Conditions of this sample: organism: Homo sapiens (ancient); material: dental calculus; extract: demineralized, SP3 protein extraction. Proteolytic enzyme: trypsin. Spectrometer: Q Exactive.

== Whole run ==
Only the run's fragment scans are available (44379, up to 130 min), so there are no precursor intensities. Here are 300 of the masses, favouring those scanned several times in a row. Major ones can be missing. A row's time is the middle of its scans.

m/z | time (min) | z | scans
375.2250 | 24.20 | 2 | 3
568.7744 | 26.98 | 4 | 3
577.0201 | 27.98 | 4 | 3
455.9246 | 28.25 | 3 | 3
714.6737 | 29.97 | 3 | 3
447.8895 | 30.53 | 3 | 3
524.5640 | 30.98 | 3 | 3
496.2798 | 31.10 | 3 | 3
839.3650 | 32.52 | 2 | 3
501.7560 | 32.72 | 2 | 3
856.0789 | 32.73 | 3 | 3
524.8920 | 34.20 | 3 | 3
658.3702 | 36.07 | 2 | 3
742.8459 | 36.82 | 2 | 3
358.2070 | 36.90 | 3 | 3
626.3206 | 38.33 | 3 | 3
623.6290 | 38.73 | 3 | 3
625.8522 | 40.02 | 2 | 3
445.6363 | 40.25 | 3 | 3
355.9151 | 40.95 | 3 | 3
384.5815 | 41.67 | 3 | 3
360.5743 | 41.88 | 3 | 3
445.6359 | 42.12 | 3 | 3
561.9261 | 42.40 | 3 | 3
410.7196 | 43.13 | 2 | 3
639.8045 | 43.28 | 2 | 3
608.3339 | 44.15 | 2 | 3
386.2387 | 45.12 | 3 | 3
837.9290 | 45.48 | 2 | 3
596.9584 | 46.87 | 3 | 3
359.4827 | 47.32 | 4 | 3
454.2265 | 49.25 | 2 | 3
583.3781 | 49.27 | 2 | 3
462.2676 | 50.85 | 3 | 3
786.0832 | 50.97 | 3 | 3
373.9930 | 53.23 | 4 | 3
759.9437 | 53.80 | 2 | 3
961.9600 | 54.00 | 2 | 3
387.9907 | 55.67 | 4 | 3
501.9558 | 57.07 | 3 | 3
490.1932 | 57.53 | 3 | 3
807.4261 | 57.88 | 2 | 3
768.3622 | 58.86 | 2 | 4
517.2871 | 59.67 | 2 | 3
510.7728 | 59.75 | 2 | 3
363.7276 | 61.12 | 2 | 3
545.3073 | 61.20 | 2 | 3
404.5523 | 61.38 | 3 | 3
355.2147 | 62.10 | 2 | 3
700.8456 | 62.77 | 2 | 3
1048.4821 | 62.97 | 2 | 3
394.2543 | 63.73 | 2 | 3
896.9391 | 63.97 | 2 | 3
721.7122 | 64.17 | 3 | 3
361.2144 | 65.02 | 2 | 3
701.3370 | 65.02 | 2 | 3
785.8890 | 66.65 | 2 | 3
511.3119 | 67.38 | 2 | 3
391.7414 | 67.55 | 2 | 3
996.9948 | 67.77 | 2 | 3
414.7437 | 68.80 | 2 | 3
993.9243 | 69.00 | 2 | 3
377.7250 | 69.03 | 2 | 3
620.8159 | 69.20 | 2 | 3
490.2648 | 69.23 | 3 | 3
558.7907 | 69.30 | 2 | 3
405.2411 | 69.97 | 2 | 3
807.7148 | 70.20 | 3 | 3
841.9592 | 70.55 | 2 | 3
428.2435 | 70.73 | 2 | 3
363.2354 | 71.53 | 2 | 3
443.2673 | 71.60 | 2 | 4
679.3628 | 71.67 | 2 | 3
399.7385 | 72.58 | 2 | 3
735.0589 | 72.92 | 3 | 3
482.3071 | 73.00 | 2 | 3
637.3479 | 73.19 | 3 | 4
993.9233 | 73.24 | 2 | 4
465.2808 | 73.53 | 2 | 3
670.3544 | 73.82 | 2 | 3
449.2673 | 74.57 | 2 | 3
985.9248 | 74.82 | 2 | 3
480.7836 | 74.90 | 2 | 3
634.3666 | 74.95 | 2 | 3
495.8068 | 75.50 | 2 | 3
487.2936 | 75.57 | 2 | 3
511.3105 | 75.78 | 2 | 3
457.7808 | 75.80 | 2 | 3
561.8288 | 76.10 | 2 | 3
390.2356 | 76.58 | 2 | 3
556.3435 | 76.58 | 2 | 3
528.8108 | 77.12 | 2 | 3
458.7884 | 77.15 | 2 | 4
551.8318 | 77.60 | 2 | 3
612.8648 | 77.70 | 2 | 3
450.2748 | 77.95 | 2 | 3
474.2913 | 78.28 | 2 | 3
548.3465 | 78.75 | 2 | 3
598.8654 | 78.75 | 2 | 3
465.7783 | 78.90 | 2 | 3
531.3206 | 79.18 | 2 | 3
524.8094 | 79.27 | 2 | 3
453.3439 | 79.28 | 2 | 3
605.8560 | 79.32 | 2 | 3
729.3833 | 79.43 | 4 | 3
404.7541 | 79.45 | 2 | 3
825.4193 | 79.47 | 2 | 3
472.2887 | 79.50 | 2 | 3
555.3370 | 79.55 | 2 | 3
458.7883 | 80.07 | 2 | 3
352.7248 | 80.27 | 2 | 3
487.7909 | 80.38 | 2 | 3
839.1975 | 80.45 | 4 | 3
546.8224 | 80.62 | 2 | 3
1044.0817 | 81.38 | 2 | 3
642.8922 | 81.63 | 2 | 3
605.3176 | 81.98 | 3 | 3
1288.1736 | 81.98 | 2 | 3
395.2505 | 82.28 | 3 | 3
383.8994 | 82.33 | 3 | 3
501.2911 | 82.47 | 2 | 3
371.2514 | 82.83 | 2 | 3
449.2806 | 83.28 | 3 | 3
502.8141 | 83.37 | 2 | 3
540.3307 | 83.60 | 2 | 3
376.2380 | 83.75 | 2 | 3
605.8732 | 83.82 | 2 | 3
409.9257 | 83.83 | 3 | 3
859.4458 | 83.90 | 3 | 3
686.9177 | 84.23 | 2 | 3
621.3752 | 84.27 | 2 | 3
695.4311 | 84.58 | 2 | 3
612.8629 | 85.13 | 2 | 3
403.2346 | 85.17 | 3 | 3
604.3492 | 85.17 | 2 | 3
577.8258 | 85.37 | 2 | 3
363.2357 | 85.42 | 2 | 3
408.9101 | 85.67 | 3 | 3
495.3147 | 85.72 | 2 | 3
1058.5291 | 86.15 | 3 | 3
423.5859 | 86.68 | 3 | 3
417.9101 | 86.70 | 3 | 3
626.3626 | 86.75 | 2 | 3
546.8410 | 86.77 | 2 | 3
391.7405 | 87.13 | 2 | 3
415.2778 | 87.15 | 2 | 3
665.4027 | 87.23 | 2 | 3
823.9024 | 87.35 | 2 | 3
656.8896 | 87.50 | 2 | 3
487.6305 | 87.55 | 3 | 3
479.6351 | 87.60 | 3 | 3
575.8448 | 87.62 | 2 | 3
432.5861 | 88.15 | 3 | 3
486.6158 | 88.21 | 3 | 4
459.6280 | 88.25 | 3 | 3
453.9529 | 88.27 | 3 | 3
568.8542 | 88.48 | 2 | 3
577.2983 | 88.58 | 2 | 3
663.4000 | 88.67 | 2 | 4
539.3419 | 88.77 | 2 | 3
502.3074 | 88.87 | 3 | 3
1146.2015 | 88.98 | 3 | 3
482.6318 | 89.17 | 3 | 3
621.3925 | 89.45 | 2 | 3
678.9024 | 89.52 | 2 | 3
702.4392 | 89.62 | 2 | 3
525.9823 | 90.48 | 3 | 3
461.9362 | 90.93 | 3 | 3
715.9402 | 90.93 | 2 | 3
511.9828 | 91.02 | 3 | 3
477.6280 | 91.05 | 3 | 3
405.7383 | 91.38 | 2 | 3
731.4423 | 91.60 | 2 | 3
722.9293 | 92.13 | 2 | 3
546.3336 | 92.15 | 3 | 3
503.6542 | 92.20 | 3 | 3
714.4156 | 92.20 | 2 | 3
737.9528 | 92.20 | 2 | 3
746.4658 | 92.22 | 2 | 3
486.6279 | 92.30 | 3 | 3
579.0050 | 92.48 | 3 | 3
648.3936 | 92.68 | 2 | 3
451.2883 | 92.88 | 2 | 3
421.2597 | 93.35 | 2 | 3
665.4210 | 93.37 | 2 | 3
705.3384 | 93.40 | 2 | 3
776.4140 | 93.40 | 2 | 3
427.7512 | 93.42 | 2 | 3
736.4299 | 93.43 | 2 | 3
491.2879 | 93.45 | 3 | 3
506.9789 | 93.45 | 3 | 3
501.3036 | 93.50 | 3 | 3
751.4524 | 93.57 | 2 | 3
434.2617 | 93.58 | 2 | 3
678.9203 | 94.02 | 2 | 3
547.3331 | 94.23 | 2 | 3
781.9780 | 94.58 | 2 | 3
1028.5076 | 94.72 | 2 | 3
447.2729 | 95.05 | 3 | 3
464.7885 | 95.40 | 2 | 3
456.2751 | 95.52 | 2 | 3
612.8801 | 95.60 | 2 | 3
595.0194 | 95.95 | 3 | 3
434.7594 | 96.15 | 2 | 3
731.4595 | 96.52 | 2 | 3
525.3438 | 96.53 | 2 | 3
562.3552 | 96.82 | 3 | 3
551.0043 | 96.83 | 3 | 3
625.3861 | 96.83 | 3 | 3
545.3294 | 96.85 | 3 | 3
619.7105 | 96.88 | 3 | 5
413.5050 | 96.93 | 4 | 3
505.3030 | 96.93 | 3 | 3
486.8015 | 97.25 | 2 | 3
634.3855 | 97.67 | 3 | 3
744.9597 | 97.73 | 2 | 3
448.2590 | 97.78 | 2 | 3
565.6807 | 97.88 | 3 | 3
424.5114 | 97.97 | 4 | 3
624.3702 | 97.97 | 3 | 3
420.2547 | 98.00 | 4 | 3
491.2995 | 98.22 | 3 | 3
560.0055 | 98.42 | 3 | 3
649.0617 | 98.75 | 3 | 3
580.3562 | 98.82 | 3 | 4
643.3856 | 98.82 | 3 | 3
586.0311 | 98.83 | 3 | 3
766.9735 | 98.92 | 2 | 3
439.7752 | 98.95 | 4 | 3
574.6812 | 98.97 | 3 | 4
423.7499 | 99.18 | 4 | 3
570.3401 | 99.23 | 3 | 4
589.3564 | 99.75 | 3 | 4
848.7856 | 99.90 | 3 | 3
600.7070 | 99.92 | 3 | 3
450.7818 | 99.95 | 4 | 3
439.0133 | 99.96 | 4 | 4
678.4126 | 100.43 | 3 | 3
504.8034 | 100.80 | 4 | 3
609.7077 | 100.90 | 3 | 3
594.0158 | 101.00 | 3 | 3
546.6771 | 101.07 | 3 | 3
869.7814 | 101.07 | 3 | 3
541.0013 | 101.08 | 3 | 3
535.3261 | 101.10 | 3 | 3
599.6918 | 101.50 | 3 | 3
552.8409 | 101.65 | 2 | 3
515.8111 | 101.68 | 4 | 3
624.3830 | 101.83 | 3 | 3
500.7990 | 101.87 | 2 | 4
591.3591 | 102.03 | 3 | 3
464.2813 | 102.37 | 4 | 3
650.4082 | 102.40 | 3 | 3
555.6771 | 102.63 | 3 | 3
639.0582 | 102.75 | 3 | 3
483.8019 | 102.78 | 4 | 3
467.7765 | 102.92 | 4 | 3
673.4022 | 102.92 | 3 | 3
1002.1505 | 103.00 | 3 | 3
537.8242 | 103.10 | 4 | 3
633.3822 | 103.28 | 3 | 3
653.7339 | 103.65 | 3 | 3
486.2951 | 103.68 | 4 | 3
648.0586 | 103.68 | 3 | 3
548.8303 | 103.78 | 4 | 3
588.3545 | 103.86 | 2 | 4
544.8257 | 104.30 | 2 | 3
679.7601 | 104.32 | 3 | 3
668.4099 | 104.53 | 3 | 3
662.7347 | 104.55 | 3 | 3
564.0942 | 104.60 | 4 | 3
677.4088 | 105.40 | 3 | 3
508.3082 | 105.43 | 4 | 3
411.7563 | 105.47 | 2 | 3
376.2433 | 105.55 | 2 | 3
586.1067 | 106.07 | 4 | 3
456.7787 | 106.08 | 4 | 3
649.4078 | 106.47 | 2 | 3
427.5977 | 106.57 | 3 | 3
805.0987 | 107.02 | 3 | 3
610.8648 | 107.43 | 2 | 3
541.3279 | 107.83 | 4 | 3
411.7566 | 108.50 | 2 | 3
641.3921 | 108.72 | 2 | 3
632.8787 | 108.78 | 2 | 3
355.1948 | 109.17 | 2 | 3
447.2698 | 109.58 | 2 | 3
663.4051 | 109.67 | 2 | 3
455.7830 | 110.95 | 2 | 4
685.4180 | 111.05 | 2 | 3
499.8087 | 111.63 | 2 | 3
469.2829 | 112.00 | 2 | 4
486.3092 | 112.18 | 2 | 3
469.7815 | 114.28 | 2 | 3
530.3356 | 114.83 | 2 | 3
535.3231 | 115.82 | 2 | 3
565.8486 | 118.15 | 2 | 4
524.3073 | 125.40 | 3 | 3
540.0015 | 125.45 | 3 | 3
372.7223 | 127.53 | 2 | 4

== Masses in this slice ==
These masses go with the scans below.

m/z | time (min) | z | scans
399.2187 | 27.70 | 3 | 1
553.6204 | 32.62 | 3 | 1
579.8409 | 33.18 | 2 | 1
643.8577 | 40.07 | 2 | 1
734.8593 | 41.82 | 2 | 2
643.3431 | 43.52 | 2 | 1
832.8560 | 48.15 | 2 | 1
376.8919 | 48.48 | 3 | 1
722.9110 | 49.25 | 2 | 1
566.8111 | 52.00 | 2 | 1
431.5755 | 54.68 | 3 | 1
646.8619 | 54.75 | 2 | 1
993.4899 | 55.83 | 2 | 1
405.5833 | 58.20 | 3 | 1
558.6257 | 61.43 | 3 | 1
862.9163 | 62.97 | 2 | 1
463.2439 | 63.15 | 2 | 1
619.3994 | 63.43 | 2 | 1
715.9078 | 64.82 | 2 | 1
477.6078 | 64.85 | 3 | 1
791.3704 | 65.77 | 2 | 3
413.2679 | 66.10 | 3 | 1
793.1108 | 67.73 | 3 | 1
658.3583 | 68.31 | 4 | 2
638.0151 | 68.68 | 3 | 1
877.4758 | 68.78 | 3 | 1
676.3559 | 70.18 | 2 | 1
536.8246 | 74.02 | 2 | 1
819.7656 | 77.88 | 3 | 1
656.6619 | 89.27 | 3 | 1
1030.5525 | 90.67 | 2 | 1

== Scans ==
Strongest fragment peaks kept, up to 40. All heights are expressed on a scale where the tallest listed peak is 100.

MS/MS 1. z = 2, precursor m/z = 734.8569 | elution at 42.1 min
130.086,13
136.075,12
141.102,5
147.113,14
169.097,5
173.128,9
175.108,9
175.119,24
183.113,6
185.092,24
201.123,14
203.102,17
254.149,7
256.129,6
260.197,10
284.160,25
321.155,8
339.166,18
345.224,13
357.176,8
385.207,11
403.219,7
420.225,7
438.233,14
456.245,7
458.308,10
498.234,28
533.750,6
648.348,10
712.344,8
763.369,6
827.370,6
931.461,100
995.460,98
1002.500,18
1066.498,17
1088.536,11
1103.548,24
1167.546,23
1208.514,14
Match: TTVTAPADM[Oxidation]TAFAR
Confidence: 0.99
Interpreted peaks: int AP-CO = 141.102 | int AP = 169.097 | int TV-CO = 173.128 | a2 = 175.108 | y1 = 175.119 | int TV-H2O = 183.113 | b2-H2O = 185.092 | int TV = 201.123 | b2 = 203.102 | b3-H2O = 284.160 | b4-H2O = 385.207 | b4 = 403.219 | b5-H2O = 456.245 | y9 2+ = 498.234 | y10 2+ = 533.750 | y6-CH4SO = 648.348 | y6 = 712.344 | y7-CH4SO = 763.369 | y7 = 827.370 | y9-CH4SO = 931.461 | y9 = 995.460 | y10-CH4SO = 1002.500 | y10 = 1066.498 | y11-CH4SO = 1103.548 | y11 = 1167.546

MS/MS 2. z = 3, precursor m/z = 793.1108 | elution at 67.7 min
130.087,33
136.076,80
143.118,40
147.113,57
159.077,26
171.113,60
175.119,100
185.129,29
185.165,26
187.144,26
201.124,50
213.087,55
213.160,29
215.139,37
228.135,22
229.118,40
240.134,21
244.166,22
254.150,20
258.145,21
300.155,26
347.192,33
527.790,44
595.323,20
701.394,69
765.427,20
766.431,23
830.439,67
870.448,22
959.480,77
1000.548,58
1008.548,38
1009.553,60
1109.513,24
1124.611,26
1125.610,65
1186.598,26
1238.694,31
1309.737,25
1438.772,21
Match: VAVEAPLKQIAAN[Deamidated]AGLEGGVVVDR
Confidence: 0.75
Runners-up: VAVEAPLKQ[Deamidated]IAANAGLEGGVVVDR [0.10]; another sequence or form [0.15]
Interpreted peaks (best match): a2 = 143.118 | b2 = 171.113 | y1 = 175.119 | int AVE = 300.155 | y7 = 701.394 | y8 = 830.439 | y10 = 1000.548 | y12 = 1186.598

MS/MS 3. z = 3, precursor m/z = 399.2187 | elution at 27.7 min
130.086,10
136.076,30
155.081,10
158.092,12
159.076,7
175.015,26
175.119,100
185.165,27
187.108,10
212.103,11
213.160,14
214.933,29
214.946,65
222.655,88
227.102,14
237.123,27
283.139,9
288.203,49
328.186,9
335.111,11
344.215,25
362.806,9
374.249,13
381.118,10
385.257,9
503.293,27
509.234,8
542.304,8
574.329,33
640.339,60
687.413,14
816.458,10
Match: PNAPEIAEAKR
Confidence: 0.99
Interpreted peaks: y1-NH3 = 158.092 | y1 = 175.119 | b2 = 212.103 | b3 = 283.139 | y3 = 374.249 | y4 = 503.293 | b5 = 509.234 | y5 = 574.329 | y6 = 687.413 | y7 = 816.458

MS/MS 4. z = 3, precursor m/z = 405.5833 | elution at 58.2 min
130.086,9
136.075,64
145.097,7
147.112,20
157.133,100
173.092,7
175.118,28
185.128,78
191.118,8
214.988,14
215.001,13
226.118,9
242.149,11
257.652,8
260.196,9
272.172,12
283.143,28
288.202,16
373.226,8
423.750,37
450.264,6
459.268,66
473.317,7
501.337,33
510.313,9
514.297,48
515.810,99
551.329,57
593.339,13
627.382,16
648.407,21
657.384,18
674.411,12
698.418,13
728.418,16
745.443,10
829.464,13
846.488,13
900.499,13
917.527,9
Match: LALATAFVRPR
Confidence: 0.99
Interpreted peaks: int AT-CO = 145.097 | a2 = 157.133 | int AT = 173.092 | y1 = 175.118 | b2 = 185.128 | y2 = 272.172 | y6 2+ = 373.226 | y7 2+ = 423.750 | y8-H2O 2+ = 450.264 | y8 2+ = 459.268 | y4-NH3 = 510.313 | y9 2+ = 515.810 | y10 2+ = 551.329 | y5-NH3 = 657.384 | y5 = 674.411 | y6-NH3 = 728.418 | y6 = 745.443 | y7-NH3 = 829.464 | y7 = 846.488 | y8-NH3 = 900.499 | y8 = 917.527

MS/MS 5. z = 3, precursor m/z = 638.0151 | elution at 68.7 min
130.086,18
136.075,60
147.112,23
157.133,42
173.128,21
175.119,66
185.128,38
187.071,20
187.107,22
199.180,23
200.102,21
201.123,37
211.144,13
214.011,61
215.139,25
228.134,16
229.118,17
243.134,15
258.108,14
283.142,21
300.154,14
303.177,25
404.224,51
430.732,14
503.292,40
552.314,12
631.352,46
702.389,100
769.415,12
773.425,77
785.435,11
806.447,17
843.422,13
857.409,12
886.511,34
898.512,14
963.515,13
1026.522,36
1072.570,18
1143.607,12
Match: IAQGSIAQAGELAAQVTGAR
Confidence: 0.99
Interpreted peaks: a2 = 157.133 | int SI-CO = 173.128 | y1 = 175.119 | b2 = 185.128 | int GE = 187.071 | int AQ = 200.102 | int SI = 201.123 | int EL-CO = 215.139 | int QV = 228.134 | int EL = 243.134 | int AGE = 258.108 | int GEL = 300.154 | y3 = 303.177 | y4 = 404.224 | y5 = 503.292 | b6-H2O = 552.314 | y6 = 631.352 | y7 = 702.389 | b8 = 769.415 | y8 = 773.425 | y9 = 886.511 | b11 = 1026.522 | y11 = 1072.570 | y12 = 1143.607

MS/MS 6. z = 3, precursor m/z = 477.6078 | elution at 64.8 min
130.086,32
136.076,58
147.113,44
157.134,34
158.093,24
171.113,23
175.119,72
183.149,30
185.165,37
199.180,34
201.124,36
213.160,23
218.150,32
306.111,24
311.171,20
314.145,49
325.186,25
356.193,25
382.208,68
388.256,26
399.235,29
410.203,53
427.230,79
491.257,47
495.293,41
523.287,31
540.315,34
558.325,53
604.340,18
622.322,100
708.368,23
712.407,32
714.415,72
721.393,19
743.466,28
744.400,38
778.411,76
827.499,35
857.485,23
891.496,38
Match: LGANAILGVSM[Oxidation]AVAK
Confidence: 0.99
Interpreted peaks: y1-NH3 = 130.086 | y1 = 147.113 | b2 = 171.113 | y2-NH3 = 201.124 | y2 = 218.150 | int SM[Oxidation]A = 306.111 | int GANA = 314.145 | b4 = 356.193 | y4 = 388.256 | a5 = 399.235 | b5-NH3 = 410.203 | b5 = 427.230 | b6-NH3 = 523.287 | b6 = 540.315 | y6-CH4SO = 558.325 | y6 = 622.322 | y8-CH4SO = 714.415 | y7 = 721.393 | y8 = 778.411 | y9-CH4SO = 827.499 | y9 = 891.496

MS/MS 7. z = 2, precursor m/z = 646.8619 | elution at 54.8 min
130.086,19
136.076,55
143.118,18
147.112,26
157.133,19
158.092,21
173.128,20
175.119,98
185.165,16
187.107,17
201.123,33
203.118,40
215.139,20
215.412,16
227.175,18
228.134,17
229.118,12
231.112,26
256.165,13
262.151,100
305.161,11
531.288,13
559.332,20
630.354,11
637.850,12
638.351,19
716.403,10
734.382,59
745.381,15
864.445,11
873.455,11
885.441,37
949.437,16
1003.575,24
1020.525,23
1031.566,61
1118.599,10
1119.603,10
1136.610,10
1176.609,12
Match: VGVFRPFVESR
Confidence: 0.99
Interpreted peaks: y1-NH3 = 158.092 | y1 = 175.119 | int VE-CO = 201.123 | int VE = 229.118 | b3 = 256.165 | y2 = 262.151 | b5 = 559.332 | precursor-H2O 2+ = 637.850 | precursor-NH3 2+ = 638.351 | y6 = 734.382 | y7-NH3 = 873.455 | a9 = 1003.575 | y8-NH3 = 1020.525 | b9 = 1031.566 | b10 = 1118.599 | y9-NH3 = 1119.603 | y9 = 1136.610 | y10-NH3 = 1176.609

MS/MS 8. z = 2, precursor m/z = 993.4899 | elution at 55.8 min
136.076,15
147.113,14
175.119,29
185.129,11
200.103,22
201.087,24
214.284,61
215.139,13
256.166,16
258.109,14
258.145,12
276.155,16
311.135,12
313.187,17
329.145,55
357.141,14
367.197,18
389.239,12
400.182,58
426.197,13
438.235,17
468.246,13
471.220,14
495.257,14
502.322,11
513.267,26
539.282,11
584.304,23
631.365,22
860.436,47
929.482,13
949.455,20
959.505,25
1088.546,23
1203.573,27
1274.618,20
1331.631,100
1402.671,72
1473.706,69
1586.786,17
Match: AEQALAAGADEVGGDELIEK
Confidence: 0.99
Interpreted peaks: y1 = 147.113 | int AL = 185.129 | int QA = 200.103 | b2 = 201.087 | int ALA = 256.166 | int EQ = 258.109 | y2-H2O = 258.145 | y2 = 276.155 | b3-H2O = 311.135 | int QAL = 313.187 | b3 = 329.145 | y3 = 389.239 | b4 = 400.182 | b5-H2O = 495.257 | y4 = 502.322 | b5 = 513.267 | b6 = 584.304 | y5 = 631.365 | y8 = 860.436 | y19-NH3 2+ = 949.455 | y9 = 959.505 | y10 = 1088.546 | y11 = 1203.573 | y12 = 1274.618 | y13 = 1331.631 | y14 = 1402.671 | y15 = 1473.706 | y16 = 1586.786

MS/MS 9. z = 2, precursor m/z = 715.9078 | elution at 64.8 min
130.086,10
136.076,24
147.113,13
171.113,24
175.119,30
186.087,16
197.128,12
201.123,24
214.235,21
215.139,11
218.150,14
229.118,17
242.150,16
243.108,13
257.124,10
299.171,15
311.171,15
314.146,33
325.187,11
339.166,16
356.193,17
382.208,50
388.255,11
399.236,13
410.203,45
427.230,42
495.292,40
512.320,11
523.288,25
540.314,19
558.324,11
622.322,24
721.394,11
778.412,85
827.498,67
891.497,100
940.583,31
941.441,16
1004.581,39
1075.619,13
The same neutral mass as scan 6, in a different charge state and at about the same time. Recurring here: scan 6's b6, y1, y2, y4, y6, y7, y8 and y9.
Match: LGANAILGVSM[Oxidation]AVAK
Confidence: 0.99
Interpreted peaks: y1-NH3 = 130.086 | y1 = 147.113 | b2 = 171.113 | int AN = 186.087 | y2-NH3 = 201.123 | y2 = 218.150 | b3 = 242.150 | int GAN = 243.108 | int ANA = 257.124 | int NAI = 299.171 | int GANA = 314.146 | b4-NH3 = 339.166 | b4 = 356.193 | y4 = 388.255 | a5 = 399.236 | b5-NH3 = 410.203 | b5 = 427.230 | a6 = 512.320 | b6-NH3 = 523.288 | b6 = 540.314 | y6-CH4SO = 558.324 | y6 = 622.322 | y7 = 721.394 | y8 = 778.412 | y9-CH4SO = 827.498 | y9 = 891.497 | y10-CH4SO = 940.583 | y10 = 1004.581 | y11 = 1075.619

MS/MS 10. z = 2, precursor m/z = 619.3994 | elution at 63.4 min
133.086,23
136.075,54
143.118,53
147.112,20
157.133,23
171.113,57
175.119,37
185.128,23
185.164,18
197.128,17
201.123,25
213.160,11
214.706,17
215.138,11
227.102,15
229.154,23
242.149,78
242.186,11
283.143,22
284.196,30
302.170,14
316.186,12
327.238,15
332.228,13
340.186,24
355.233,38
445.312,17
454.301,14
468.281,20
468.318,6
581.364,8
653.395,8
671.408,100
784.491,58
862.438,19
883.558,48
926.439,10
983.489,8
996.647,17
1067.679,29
Match: AVALVLPELKGK
Confidence: 0.99
Interpreted peaks: a2 = 143.118 | y1 = 147.112 | int AL-CO = 157.133 | b2 = 171.113 | int AL = 185.128 | int LV-CO = 185.164 | int LV = 213.160 | int PE = 227.102 | b3 = 242.149 | int LK = 242.186 | int VAL = 284.196 | a4 = 327.238 | y3 = 332.228 | int LPE = 340.186 | b4 = 355.233 | y4 = 445.312 | b5 = 454.301 | int PELK = 468.281 | y6-H2O = 653.395 | y6 = 671.408 | y7 = 784.491 | y8 = 883.558 | y9 = 996.647 | y10 = 1067.679

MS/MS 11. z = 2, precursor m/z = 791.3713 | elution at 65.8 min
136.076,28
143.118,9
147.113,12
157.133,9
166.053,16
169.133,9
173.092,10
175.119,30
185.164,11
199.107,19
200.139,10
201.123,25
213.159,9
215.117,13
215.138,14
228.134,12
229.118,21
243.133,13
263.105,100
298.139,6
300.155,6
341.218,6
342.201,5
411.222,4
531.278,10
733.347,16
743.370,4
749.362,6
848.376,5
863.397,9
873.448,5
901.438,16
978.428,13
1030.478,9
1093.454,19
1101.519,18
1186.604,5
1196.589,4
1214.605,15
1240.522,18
Match: NLLFN[Deamidated]DNTEC[Carbamidomethyl]LAR at M+1
Confidence: 0.70
Runners-up: N[Deamidated]LLFN[Deamidated]DNTEC[Carbamidomethyl]LAR [0.20]
Interpreted peaks (best match): y1 = 175.119 | a2 = 200.139 | b2 = 228.134 | b3 = 341.218 | y6 = 749.362 | y7 = 863.397 | y8 = 978.428 | y9 = 1093.454 | y10 = 1240.522

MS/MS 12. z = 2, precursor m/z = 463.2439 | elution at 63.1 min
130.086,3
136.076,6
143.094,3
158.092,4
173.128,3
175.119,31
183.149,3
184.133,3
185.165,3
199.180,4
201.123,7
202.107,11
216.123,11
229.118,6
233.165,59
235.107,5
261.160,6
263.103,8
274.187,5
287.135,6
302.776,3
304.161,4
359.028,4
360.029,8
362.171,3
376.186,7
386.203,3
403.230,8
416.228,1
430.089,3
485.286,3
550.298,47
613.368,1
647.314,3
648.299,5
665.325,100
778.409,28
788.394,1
Match: FLDFEVR
Confidence: 0.98
Interpreted peaks: y1-NH3 = 158.092 | y1 = 175.119 | int LD-CO = 201.123 | int LD = 229.118 | a2 = 233.165 | int DF-CO = 235.107 | b2 = 261.160 | int DF = 263.103 | y2 = 274.187 | b3 = 376.186 | y3-NH3 = 386.203 | y3 = 403.230 | y4 = 550.298 | y5-H2O = 647.314 | y5-NH3 = 648.299 | y5 = 665.325 | y6 = 778.409

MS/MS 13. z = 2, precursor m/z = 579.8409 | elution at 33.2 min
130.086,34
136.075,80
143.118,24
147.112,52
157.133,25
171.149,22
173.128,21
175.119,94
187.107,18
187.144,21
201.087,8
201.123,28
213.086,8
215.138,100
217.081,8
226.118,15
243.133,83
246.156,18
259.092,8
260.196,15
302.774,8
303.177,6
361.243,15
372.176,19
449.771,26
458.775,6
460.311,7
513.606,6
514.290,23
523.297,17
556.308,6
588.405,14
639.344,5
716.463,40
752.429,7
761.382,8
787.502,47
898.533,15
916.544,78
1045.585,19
Match: LEEAGAKVTLK
Confidence: 0.99
Interpreted peaks: y1-NH3 = 130.086 | y1 = 147.112 | int VT-CO = 173.128 | int EA = 201.087 | int VT = 201.123 | a2 = 215.138 | b2 = 243.133 | int EE = 259.092 | y2 = 260.196 | y3 = 361.243 | b3 = 372.176 | y9-H2O 2+ = 449.771 | y9 2+ = 458.775 | y4 = 460.311 | y10-H2O 2+ = 514.290 | y10 2+ = 523.297 | y5 = 588.405 | y7 = 716.463 | y8 = 787.502 | y9-H2O = 898.533 | y9 = 916.544 | y10 = 1045.585

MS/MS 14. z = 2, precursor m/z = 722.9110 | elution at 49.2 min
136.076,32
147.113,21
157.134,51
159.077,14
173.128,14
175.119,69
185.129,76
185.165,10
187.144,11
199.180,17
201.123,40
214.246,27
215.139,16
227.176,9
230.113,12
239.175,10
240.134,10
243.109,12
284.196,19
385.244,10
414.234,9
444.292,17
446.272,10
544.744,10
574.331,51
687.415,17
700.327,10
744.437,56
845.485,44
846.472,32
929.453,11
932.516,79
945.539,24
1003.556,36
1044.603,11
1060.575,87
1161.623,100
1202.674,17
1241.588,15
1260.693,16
Match: ALVTGASTGIGAATVR
Confidence: 0.99
Interpreted peaks: a2 = 157.134 | int TG = 159.077 | int VT-CO = 173.128 | y1 = 175.119 | b2 = 185.129 | int VT = 201.123 | int TGA = 230.113 | b3 = 284.196 | b4 = 385.244 | y4 = 446.272 | y6 = 574.331 | y7 = 687.415 | y8 = 744.437 | y9 = 845.485 | y10 = 932.516 | y11 = 1003.556 | y12 = 1060.575 | y13 = 1161.623 | y14 = 1260.693

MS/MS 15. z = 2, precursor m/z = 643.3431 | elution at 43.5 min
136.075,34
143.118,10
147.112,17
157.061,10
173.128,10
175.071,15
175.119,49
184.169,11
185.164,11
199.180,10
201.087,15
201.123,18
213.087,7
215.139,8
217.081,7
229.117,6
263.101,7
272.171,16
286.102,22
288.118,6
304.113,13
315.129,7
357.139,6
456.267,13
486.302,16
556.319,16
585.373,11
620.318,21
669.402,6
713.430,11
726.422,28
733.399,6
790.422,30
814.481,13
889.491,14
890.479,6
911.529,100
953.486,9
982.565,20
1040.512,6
Match: SSEAPTQVTLPR
Confidence: 0.99
Interpreted peaks: b2-H2O = 157.061 | int VT-CO = 173.128 | b2 = 175.071 | y1 = 175.119 | int EA = 201.087 | int VT = 201.123 | int TL = 215.139 | int SE = 217.081 | y2 = 272.171 | b3-H2O = 286.102 | int SEA = 288.118 | b3 = 304.113 | b4-H2O = 357.139 | y8 2+ = 456.267 | y4 = 486.302 | y5 = 585.373 | y6 = 713.430 | y7 = 814.481 | y8 = 911.529 | y9 = 982.565

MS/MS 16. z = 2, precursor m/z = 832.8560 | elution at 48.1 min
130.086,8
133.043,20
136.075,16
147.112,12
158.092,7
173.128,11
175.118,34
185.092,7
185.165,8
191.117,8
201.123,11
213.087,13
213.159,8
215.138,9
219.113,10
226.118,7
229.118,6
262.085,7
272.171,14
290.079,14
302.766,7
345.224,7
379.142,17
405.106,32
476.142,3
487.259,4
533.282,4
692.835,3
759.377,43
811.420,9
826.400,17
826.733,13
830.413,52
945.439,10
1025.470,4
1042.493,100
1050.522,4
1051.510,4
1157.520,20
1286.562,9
Match: FAC[Carbamidomethyl]EDPDAPENFPR
Confidence: 0.99
Interpreted peaks: imm(C(cam)) = 133.043 | y1-NH3 = 158.092 | y1 = 175.118 | int DP-CO = 185.092 | a2 = 191.117 | int DP = 213.087 | b2 = 219.113 | int C[Carbamidomethyl]E-CO = 262.085 | y2 = 272.171 | int C[Carbamidomethyl]E = 290.079 | b3 = 379.142 | int C[Carbamidomethyl]ED = 405.106 | int AC[Carbamidomethyl]ED = 476.142 | y4 = 533.282 | y6 = 759.377 | y7 = 830.413 | y8 = 945.439 | y9-NH3 = 1025.470 | y9 = 1042.493 | y10 = 1157.520 | y11 = 1286.562

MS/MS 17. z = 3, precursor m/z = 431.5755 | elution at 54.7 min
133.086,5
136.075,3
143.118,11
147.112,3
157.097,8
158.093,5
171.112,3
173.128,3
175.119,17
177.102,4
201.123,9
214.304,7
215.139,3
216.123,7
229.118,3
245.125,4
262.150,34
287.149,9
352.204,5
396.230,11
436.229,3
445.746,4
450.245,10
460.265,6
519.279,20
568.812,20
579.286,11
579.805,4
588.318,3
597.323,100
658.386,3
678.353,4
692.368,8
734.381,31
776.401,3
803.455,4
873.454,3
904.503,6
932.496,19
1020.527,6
Same neutral mass as scan 7, at another charge and at about the same time. Recurring here: that scan's y1, y2 and y6.
Match: VGVFRPFVESR
Confidence: 0.99
Interpreted peaks: b2 = 157.097 | y1-NH3 = 158.093 | y1 = 175.119 | int VE-CO = 201.123 | int VE = 229.118 | y2-NH3 = 245.125 | y2 = 262.150 | y7 2+ = 445.746 | int GVFR = 460.265 | y8 2+ = 519.279 | y9 2+ = 568.812 | y10-H2O 2+ = 588.318 | y10 2+ = 597.323 | y6 = 734.381 | b7 = 803.455 | y7-NH3 = 873.454 | y8-NH3 = 1020.527

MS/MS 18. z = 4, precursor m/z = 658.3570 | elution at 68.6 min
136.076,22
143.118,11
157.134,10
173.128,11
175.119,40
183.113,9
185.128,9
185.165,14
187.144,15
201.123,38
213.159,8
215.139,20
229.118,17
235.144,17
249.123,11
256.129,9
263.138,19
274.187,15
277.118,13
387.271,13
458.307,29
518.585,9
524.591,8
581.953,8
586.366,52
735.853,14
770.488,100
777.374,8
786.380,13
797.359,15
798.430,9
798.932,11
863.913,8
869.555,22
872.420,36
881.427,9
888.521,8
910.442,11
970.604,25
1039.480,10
Match: EVAKKTDDVAGDGTTTATVLAQALVR
Confidence: 0.90
Interpreted peaks: int LA-CO = 157.134 | y1 = 175.119 | int LA = 185.128 | int VL-CO = 185.165 | a2 = 201.123 | int VL = 213.159 | b2 = 229.118 | y2 = 274.187 | y3 = 387.271 | y4 = 458.307 | y5 = 586.366 | b15-H2O 2+ = 735.853 | y7 = 770.488 | b16-H2O 2+ = 786.380 | y8 = 869.555 | b18-H2O 2+ = 872.420 | b18 2+ = 881.427 | y9 = 970.604

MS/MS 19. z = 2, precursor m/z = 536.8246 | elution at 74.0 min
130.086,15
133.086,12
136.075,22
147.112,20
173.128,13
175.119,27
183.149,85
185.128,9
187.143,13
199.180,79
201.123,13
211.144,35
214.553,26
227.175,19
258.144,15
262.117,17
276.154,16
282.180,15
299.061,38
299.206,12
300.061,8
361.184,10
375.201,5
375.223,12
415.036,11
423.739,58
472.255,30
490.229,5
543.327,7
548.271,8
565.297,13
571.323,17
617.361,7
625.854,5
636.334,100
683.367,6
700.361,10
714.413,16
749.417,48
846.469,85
Match: ILPIAW[Trp->Kynurenin]VEK
Confidence: 0.90
Interpreted peaks: y1-NH3 = 130.086 | y1 = 147.112 | int LP-CO = 183.149 | int IA = 185.128 | a2 = 199.180 | int LP = 211.144 | b2 = 227.175 | y2-H2O = 258.144 | int AW[Trp->Kynurenin] = 262.117 | y2 = 276.154 | int PIA = 282.180 | int AW[Trp->Kynurenin]V = 361.184 | int IAW[Trp->Kynurenin] = 375.201 | y3 = 375.223 | y7 2+ = 423.739 | int PIAW[Trp->Kynurenin] = 472.255 | int AW[Trp->Kynurenin]VE = 490.229 | y4-NH3 = 548.271 | y4 = 565.297 | int PIAW[Trp->Kynurenin]V = 571.323 | y5 = 636.334 | int PIAW[Trp->Kynurenin]VE = 700.361 | y6 = 749.417 | y7 = 846.469

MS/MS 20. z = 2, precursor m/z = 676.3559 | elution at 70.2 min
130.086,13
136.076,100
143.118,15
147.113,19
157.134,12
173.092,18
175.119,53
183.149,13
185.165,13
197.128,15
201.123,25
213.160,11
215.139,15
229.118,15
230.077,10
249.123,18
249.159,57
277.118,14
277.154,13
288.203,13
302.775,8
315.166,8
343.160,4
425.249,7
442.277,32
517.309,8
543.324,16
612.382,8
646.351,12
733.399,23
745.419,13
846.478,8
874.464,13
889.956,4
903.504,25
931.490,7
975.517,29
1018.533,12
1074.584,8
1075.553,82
Match: YLGDGLW[Trp->Kynurenin]TPGIR
Confidence: 0.90
Interpreted peaks: imm(Y) = 136.076 | y1 = 175.119 | int GDG = 230.077 | a2 = 249.159 | b2 = 277.154 | y2 = 288.203 | int LGDG = 343.160 | y4-NH3 = 425.249 | y4 = 442.277 | y5 = 543.324 | y6 = 733.399 | y7 = 846.478 | y8 = 903.504 | y9 = 1018.533 | y10 = 1075.553

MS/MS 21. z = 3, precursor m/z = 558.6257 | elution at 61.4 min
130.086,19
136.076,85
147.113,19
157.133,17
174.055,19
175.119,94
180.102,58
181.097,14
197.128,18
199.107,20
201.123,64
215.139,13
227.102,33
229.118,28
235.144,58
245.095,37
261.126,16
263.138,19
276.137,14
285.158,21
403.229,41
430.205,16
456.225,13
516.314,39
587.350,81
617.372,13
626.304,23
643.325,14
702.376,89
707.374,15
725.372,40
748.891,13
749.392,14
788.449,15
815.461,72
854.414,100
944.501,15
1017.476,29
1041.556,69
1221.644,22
Match: unidentified

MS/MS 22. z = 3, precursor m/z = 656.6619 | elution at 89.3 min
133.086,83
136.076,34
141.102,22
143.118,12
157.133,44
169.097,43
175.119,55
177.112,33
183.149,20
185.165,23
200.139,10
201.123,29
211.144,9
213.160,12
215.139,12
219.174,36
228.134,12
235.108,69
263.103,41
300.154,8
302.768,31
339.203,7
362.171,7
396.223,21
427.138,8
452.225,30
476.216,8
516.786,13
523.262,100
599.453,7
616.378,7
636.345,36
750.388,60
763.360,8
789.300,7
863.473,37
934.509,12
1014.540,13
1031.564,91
Match: DFVNC[Carbamidomethyl]STLPALNLASW[Trp->Kynurenin]R
Confidence: 0.90
Interpreted peaks: int PA-CO = 141.102 | int PA = 169.097 | y1 = 175.119 | int LP-CO = 183.149 | int LN-CO = 200.139 | int LP = 211.144 | int TL = 215.139 | int LN = 228.134 | a2 = 235.108 | b2 = 263.103 | b3 = 362.171 | int PALN = 396.223 | y3 = 452.225 | b4 = 476.216 | y4 = 523.262 | y5 = 636.345 | y6 = 750.388 | y7 = 863.473 | y8 = 934.509 | y9-NH3 = 1014.540 | y9 = 1031.564

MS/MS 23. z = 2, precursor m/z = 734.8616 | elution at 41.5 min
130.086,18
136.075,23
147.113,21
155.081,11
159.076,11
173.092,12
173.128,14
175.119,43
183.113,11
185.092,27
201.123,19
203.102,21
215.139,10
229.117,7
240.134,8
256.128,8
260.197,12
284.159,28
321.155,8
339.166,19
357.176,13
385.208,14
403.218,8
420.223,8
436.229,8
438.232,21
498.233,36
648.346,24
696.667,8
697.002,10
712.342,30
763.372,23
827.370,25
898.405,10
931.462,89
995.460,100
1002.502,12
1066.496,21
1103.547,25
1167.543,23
The same precursor as scan 1. Recurring here: scan 1's b4, y1, y6, y7, y9, y9 2+, y10 and y11.
Match: TTVTAPADM[Oxidation]TAFAR
Confidence: 0.99
Interpreted peaks: int TA-H2O = 155.081 | int TA = 173.092 | int TV-CO = 173.128 | y1 = 175.119 | int TV-H2O = 183.113 | b2-H2O = 185.092 | int TV = 201.123 | b2 = 203.102 | int APA = 240.134 | b3-H2O = 284.159 | b4-H2O = 385.208 | b4 = 403.218 | y9 2+ = 498.233 | y6-CH4SO = 648.346 | y6 = 712.342 | y7-CH4SO = 763.372 | y7 = 827.370 | y8 = 898.405 | y9-CH4SO = 931.462 | y9 = 995.460 | y10-CH4SO = 1002.502 | y10 = 1066.496 | y11-CH4SO = 1103.547 | y11 = 1167.543

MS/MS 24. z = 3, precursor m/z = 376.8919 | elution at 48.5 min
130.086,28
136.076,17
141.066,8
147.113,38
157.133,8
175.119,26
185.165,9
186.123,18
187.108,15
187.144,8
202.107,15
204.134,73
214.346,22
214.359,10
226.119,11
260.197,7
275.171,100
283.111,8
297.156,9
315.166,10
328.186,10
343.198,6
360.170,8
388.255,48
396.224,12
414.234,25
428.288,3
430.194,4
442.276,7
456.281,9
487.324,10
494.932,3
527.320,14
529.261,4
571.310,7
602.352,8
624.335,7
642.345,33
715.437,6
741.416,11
Match: KGDQ[Deamidated]VIVIAGK
Confidence: 0.95
Interpreted peaks: y1-NH3 = 130.086 | y1 = 147.113 | b2 = 186.123 | y2-NH3 = 187.108 | y2 = 204.134 | y3 = 275.171 | y4 = 388.255 | b4 = 430.194 | y5 = 487.324 | b5 = 529.261 | b6-H2O = 624.335 | b6 = 642.345 | b7 = 741.416

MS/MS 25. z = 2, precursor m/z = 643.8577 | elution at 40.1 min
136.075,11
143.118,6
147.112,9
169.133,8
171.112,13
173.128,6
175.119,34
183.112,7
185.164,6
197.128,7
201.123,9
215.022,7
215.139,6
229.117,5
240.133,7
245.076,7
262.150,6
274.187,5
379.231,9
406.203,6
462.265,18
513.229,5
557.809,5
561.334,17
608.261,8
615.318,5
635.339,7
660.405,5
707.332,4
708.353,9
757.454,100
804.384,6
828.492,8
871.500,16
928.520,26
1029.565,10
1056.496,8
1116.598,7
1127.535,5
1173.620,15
Match: IGSTGNPVVTVSR
Confidence: 0.99
Interpreted peaks: a2 = 143.118 | int PV-CO = 169.133 | b2 = 171.112 | int VT-CO = 173.128 | y1 = 175.119 | int VT-H2O = 183.112 | int PV = 197.128 | int VT = 201.123 | b3-H2O = 240.133 | y2 = 262.150 | y7 2+ = 379.231 | y4 = 462.265 | b6-NH3 = 513.229 | y5 = 561.334 | precursor-NH3 2+ = 635.339 | y6 = 660.405 | y7 = 757.454 | y8 = 871.500 | y9 = 928.520 | y10 = 1029.565 | y11 = 1116.598 | y12 = 1173.620

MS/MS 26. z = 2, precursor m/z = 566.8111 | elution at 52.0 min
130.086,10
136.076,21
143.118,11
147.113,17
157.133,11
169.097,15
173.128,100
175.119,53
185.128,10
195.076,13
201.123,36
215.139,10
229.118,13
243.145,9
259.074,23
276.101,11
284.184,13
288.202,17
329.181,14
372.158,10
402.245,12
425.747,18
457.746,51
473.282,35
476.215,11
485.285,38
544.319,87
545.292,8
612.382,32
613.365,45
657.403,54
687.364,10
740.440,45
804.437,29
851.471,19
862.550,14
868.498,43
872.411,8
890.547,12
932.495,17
Match: SIQM[Oxidation]IAANLR
Confidence: 0.99
Interpreted peaks: int IA-CO = 157.133 | a2 = 173.128 | y1 = 175.119 | int IA = 185.128 | b2 = 201.123 | int QM[Oxidation] = 276.101 | y2 = 288.202 | b3 = 329.181 | y3 = 402.245 | y4 = 473.282 | b4 = 476.215 | y5 = 544.319 | y6 = 657.403 | y7-CH4SO = 740.440 | y7 = 804.437 | y8-CH4SO = 868.498 | y8 = 932.495

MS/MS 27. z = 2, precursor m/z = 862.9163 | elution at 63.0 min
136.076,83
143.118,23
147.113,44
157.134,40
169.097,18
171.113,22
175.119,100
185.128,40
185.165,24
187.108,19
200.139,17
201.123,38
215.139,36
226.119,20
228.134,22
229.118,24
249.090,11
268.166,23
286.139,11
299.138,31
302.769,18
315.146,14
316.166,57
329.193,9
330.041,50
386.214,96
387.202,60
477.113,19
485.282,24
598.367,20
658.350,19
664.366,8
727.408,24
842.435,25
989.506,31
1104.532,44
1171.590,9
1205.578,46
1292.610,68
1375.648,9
Match: ALTM[Oxidation]STDFDELVGPGR
Confidence: 0.99
Interpreted peaks: a2 = 157.134 | y1 = 175.119 | b2 = 185.128 | int LT = 215.139 | int TM[Oxidation] = 249.090 | b3-H2O = 268.166 | y3 = 329.193 | y4 = 386.214 | y5 = 485.282 | y6 = 598.367 | y7 = 727.408 | y8 = 842.435 | y9 = 989.506 | y10 = 1104.532 | y11 = 1205.578 | y12 = 1292.610 | y13-CH4SO = 1375.648

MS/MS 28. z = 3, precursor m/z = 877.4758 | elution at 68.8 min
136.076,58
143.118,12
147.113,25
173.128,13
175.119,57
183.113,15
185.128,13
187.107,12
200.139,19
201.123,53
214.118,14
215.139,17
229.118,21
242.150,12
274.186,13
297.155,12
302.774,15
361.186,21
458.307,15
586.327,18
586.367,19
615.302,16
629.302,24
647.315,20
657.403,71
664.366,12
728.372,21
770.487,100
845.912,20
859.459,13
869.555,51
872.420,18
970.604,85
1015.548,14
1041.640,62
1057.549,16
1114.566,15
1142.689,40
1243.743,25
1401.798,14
Same neutral mass as scan 18, in a different charge state and at about the same time. Recurring here: that scan's b2, y1, y2, y4, y5, y7, y8 and y9.
Match: EVAKKTDDVAGDGTTTATVLAQALVR
Confidence: 0.99
Interpreted peaks: y1 = 175.119 | int LA = 185.128 | int AK = 200.139 | a2 = 201.123 | b2 = 229.118 | y2 = 274.186 | y4 = 458.307 | y5 = 586.367 | b12 2+ = 615.302 | y7 = 770.487 | y8 = 869.555 | b18-H2O 2+ = 872.420 | y9 = 970.604 | y10 = 1041.640 | b10 = 1057.549 | b11 = 1114.566 | y11 = 1142.689 | y12 = 1243.743 | y14 = 1401.798

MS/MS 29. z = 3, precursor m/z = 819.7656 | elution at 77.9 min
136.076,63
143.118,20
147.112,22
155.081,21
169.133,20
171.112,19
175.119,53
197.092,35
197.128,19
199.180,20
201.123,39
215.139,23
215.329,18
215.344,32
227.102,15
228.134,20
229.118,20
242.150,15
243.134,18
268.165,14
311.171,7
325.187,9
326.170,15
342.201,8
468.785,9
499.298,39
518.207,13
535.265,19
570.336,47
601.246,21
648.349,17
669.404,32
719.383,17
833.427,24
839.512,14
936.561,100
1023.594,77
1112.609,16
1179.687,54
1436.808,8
Match: [Acetyl]-TASDTTSTTLSGIGVSPGLVAGPVAR
Confidence: 0.90
Interpreted peaks: int GI-CO = 143.118 | int PG = 155.081 | int PV-CO = 169.133 | int GI = 171.112 | y1 = 175.119 | b2-H2O = 197.092 | int PV = 197.128 | int LS = 201.123 | int TL = 215.139 | int GIG = 228.134 | int PGL = 268.165 | int VAGP = 325.187 | y10 2+ = 468.785 | y5 = 499.298 | b5 = 518.207 | y6 = 570.336 | b6-H2O = 601.246 | y7 = 669.404 | y9 = 839.512 | y10 = 936.561 | y11 = 1023.594 | y13 = 1179.687 | y16 = 1436.808

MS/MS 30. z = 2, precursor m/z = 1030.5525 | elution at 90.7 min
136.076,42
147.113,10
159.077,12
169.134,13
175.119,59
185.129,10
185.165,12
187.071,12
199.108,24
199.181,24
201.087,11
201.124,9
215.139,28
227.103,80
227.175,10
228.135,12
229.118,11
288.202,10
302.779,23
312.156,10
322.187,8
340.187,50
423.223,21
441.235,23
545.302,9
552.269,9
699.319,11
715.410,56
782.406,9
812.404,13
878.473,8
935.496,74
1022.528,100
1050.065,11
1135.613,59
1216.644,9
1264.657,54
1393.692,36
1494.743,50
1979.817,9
Match: ILPELTEELSGYGLEQLR
Confidence: 0.99
Interpreted peaks: imm(Y) = 136.076 | y1 = 175.119 | int PE-CO = 199.108 | a2 = 199.181 | int LS = 201.124 | int LT = 215.139 | int PE = 227.103 | b2 = 227.175 | y2 = 288.202 | int LPE = 340.187 | int PELT = 441.235 | y4 = 545.302 | int PELTEE = 699.319 | y6 = 715.410 | y7 = 878.473 | y8 = 935.496 | y9 = 1022.528 | y10 = 1135.613 | y11 = 1264.657 | y12 = 1393.692 | y13 = 1494.743

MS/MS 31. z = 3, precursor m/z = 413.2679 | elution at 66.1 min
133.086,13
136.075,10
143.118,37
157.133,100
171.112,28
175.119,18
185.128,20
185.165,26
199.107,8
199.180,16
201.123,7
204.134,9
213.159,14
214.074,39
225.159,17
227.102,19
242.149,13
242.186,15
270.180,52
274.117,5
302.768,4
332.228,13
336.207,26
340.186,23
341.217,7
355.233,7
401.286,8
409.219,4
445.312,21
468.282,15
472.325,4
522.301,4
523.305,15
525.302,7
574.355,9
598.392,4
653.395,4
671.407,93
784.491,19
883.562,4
The same neutral mass as scan 10, at another charge, but 3 min later. Recurring here: scan 10's b2, b3, b4, y3, y4, y6, y7 and y8.
Match: AVALVLPELKGK
Confidence: 0.99
Interpreted peaks: a2 = 143.118 | b2 = 171.112 | y2 = 204.134 | b3 = 242.149 | y3 = 332.228 | y6 2+ = 336.207 | int LPE = 340.186 | b4 = 355.233 | y4 = 445.312 | int PELK = 468.282 | int PELKG = 525.302 | y5 = 574.355 | y6-H2O = 653.395 | y6 = 671.407 | y7 = 784.491 | y8 = 883.562

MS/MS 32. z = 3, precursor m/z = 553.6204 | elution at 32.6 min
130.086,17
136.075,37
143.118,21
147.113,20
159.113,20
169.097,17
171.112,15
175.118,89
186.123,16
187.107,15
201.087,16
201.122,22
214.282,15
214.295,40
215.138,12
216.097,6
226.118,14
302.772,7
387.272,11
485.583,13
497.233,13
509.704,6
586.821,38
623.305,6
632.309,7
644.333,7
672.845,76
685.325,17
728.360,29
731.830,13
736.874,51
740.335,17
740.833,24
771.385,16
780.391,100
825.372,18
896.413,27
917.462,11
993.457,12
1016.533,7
Match: VSQGDRVSEGQELVR
Confidence: 0.99
Interpreted peaks: a2 = 159.113 | b2-H2O = 169.097 | y1 = 175.118 | b2 = 187.107 | int SQ = 216.097 | y3 = 387.272 | y10 2+ = 586.821 | y11 2+ = 644.333 | y12 2+ = 672.845 | y13-NH3 2+ = 728.360 | y13 2+ = 736.874 | y14-H2O 2+ = 771.385 | y14 2+ = 780.391 | y8 = 917.462 | y9 = 1016.533

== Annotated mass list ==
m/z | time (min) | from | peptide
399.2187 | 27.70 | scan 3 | PNAPEIAEAKR
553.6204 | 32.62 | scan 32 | VSQGDRVSEGQELVR
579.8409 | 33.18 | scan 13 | LEEAGAKVTLK
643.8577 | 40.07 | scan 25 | IGSTGNPVVTVSR
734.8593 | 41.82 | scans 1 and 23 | TTVTAPADM[Oxidation]TAFAR
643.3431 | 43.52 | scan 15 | SSEAPTQVTLPR
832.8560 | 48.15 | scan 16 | FAC[Carbamidomethyl]EDPDAPENFPR
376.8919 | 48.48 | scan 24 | KGDQ[Deamidated]VIVIAGK
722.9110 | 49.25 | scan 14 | ALVTGASTGIGAATVR
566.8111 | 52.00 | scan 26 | SIQM[Oxidation]IAANLR
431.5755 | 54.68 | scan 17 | VGVFRPFVESR
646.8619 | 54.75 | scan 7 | VGVFRPFVESR
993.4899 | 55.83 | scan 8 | AEQALAAGADEVGGDELIEK
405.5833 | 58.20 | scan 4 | LALATAFVRPR
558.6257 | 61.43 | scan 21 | unlabelled
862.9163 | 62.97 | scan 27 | ALTM[Oxidation]STDFDELVGPGR
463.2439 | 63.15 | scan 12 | FLDFEVR
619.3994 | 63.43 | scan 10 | AVALVLPELKGK
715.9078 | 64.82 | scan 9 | LGANAILGVSM[Oxidation]AVAK
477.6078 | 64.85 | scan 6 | LGANAILGVSM[Oxidation]AVAK
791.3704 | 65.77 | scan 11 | NLLFN[Deamidated]DNTEC[Carbamidomethyl]LAR at M+1 (uncertain)
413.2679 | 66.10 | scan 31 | AVALVLPELKGK
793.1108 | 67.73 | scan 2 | VAVEAPLKQIAAN[Deamidated]AGLEGGVVVDR (uncertain)
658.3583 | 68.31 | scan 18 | EVAKKTDDVAGDGTTTATVLAQALVR
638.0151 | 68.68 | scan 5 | IAQGSIAQAGELAAQVTGAR
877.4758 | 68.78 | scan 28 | EVAKKTDDVAGDGTTTATVLAQALVR
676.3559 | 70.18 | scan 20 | YLGDGLW[Trp->Kynurenin]TPGIR
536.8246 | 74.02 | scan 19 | ILPIAW[Trp->Kynurenin]VEK
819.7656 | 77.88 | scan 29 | [Acetyl]-TASDTTSTTLSGIGVSPGLVAGPVAR
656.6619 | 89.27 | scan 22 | DFVNC[Carbamidomethyl]STLPALNLASW[Trp->Kynurenin]R
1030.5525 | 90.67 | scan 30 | ILPELTEELSGYGLEQLR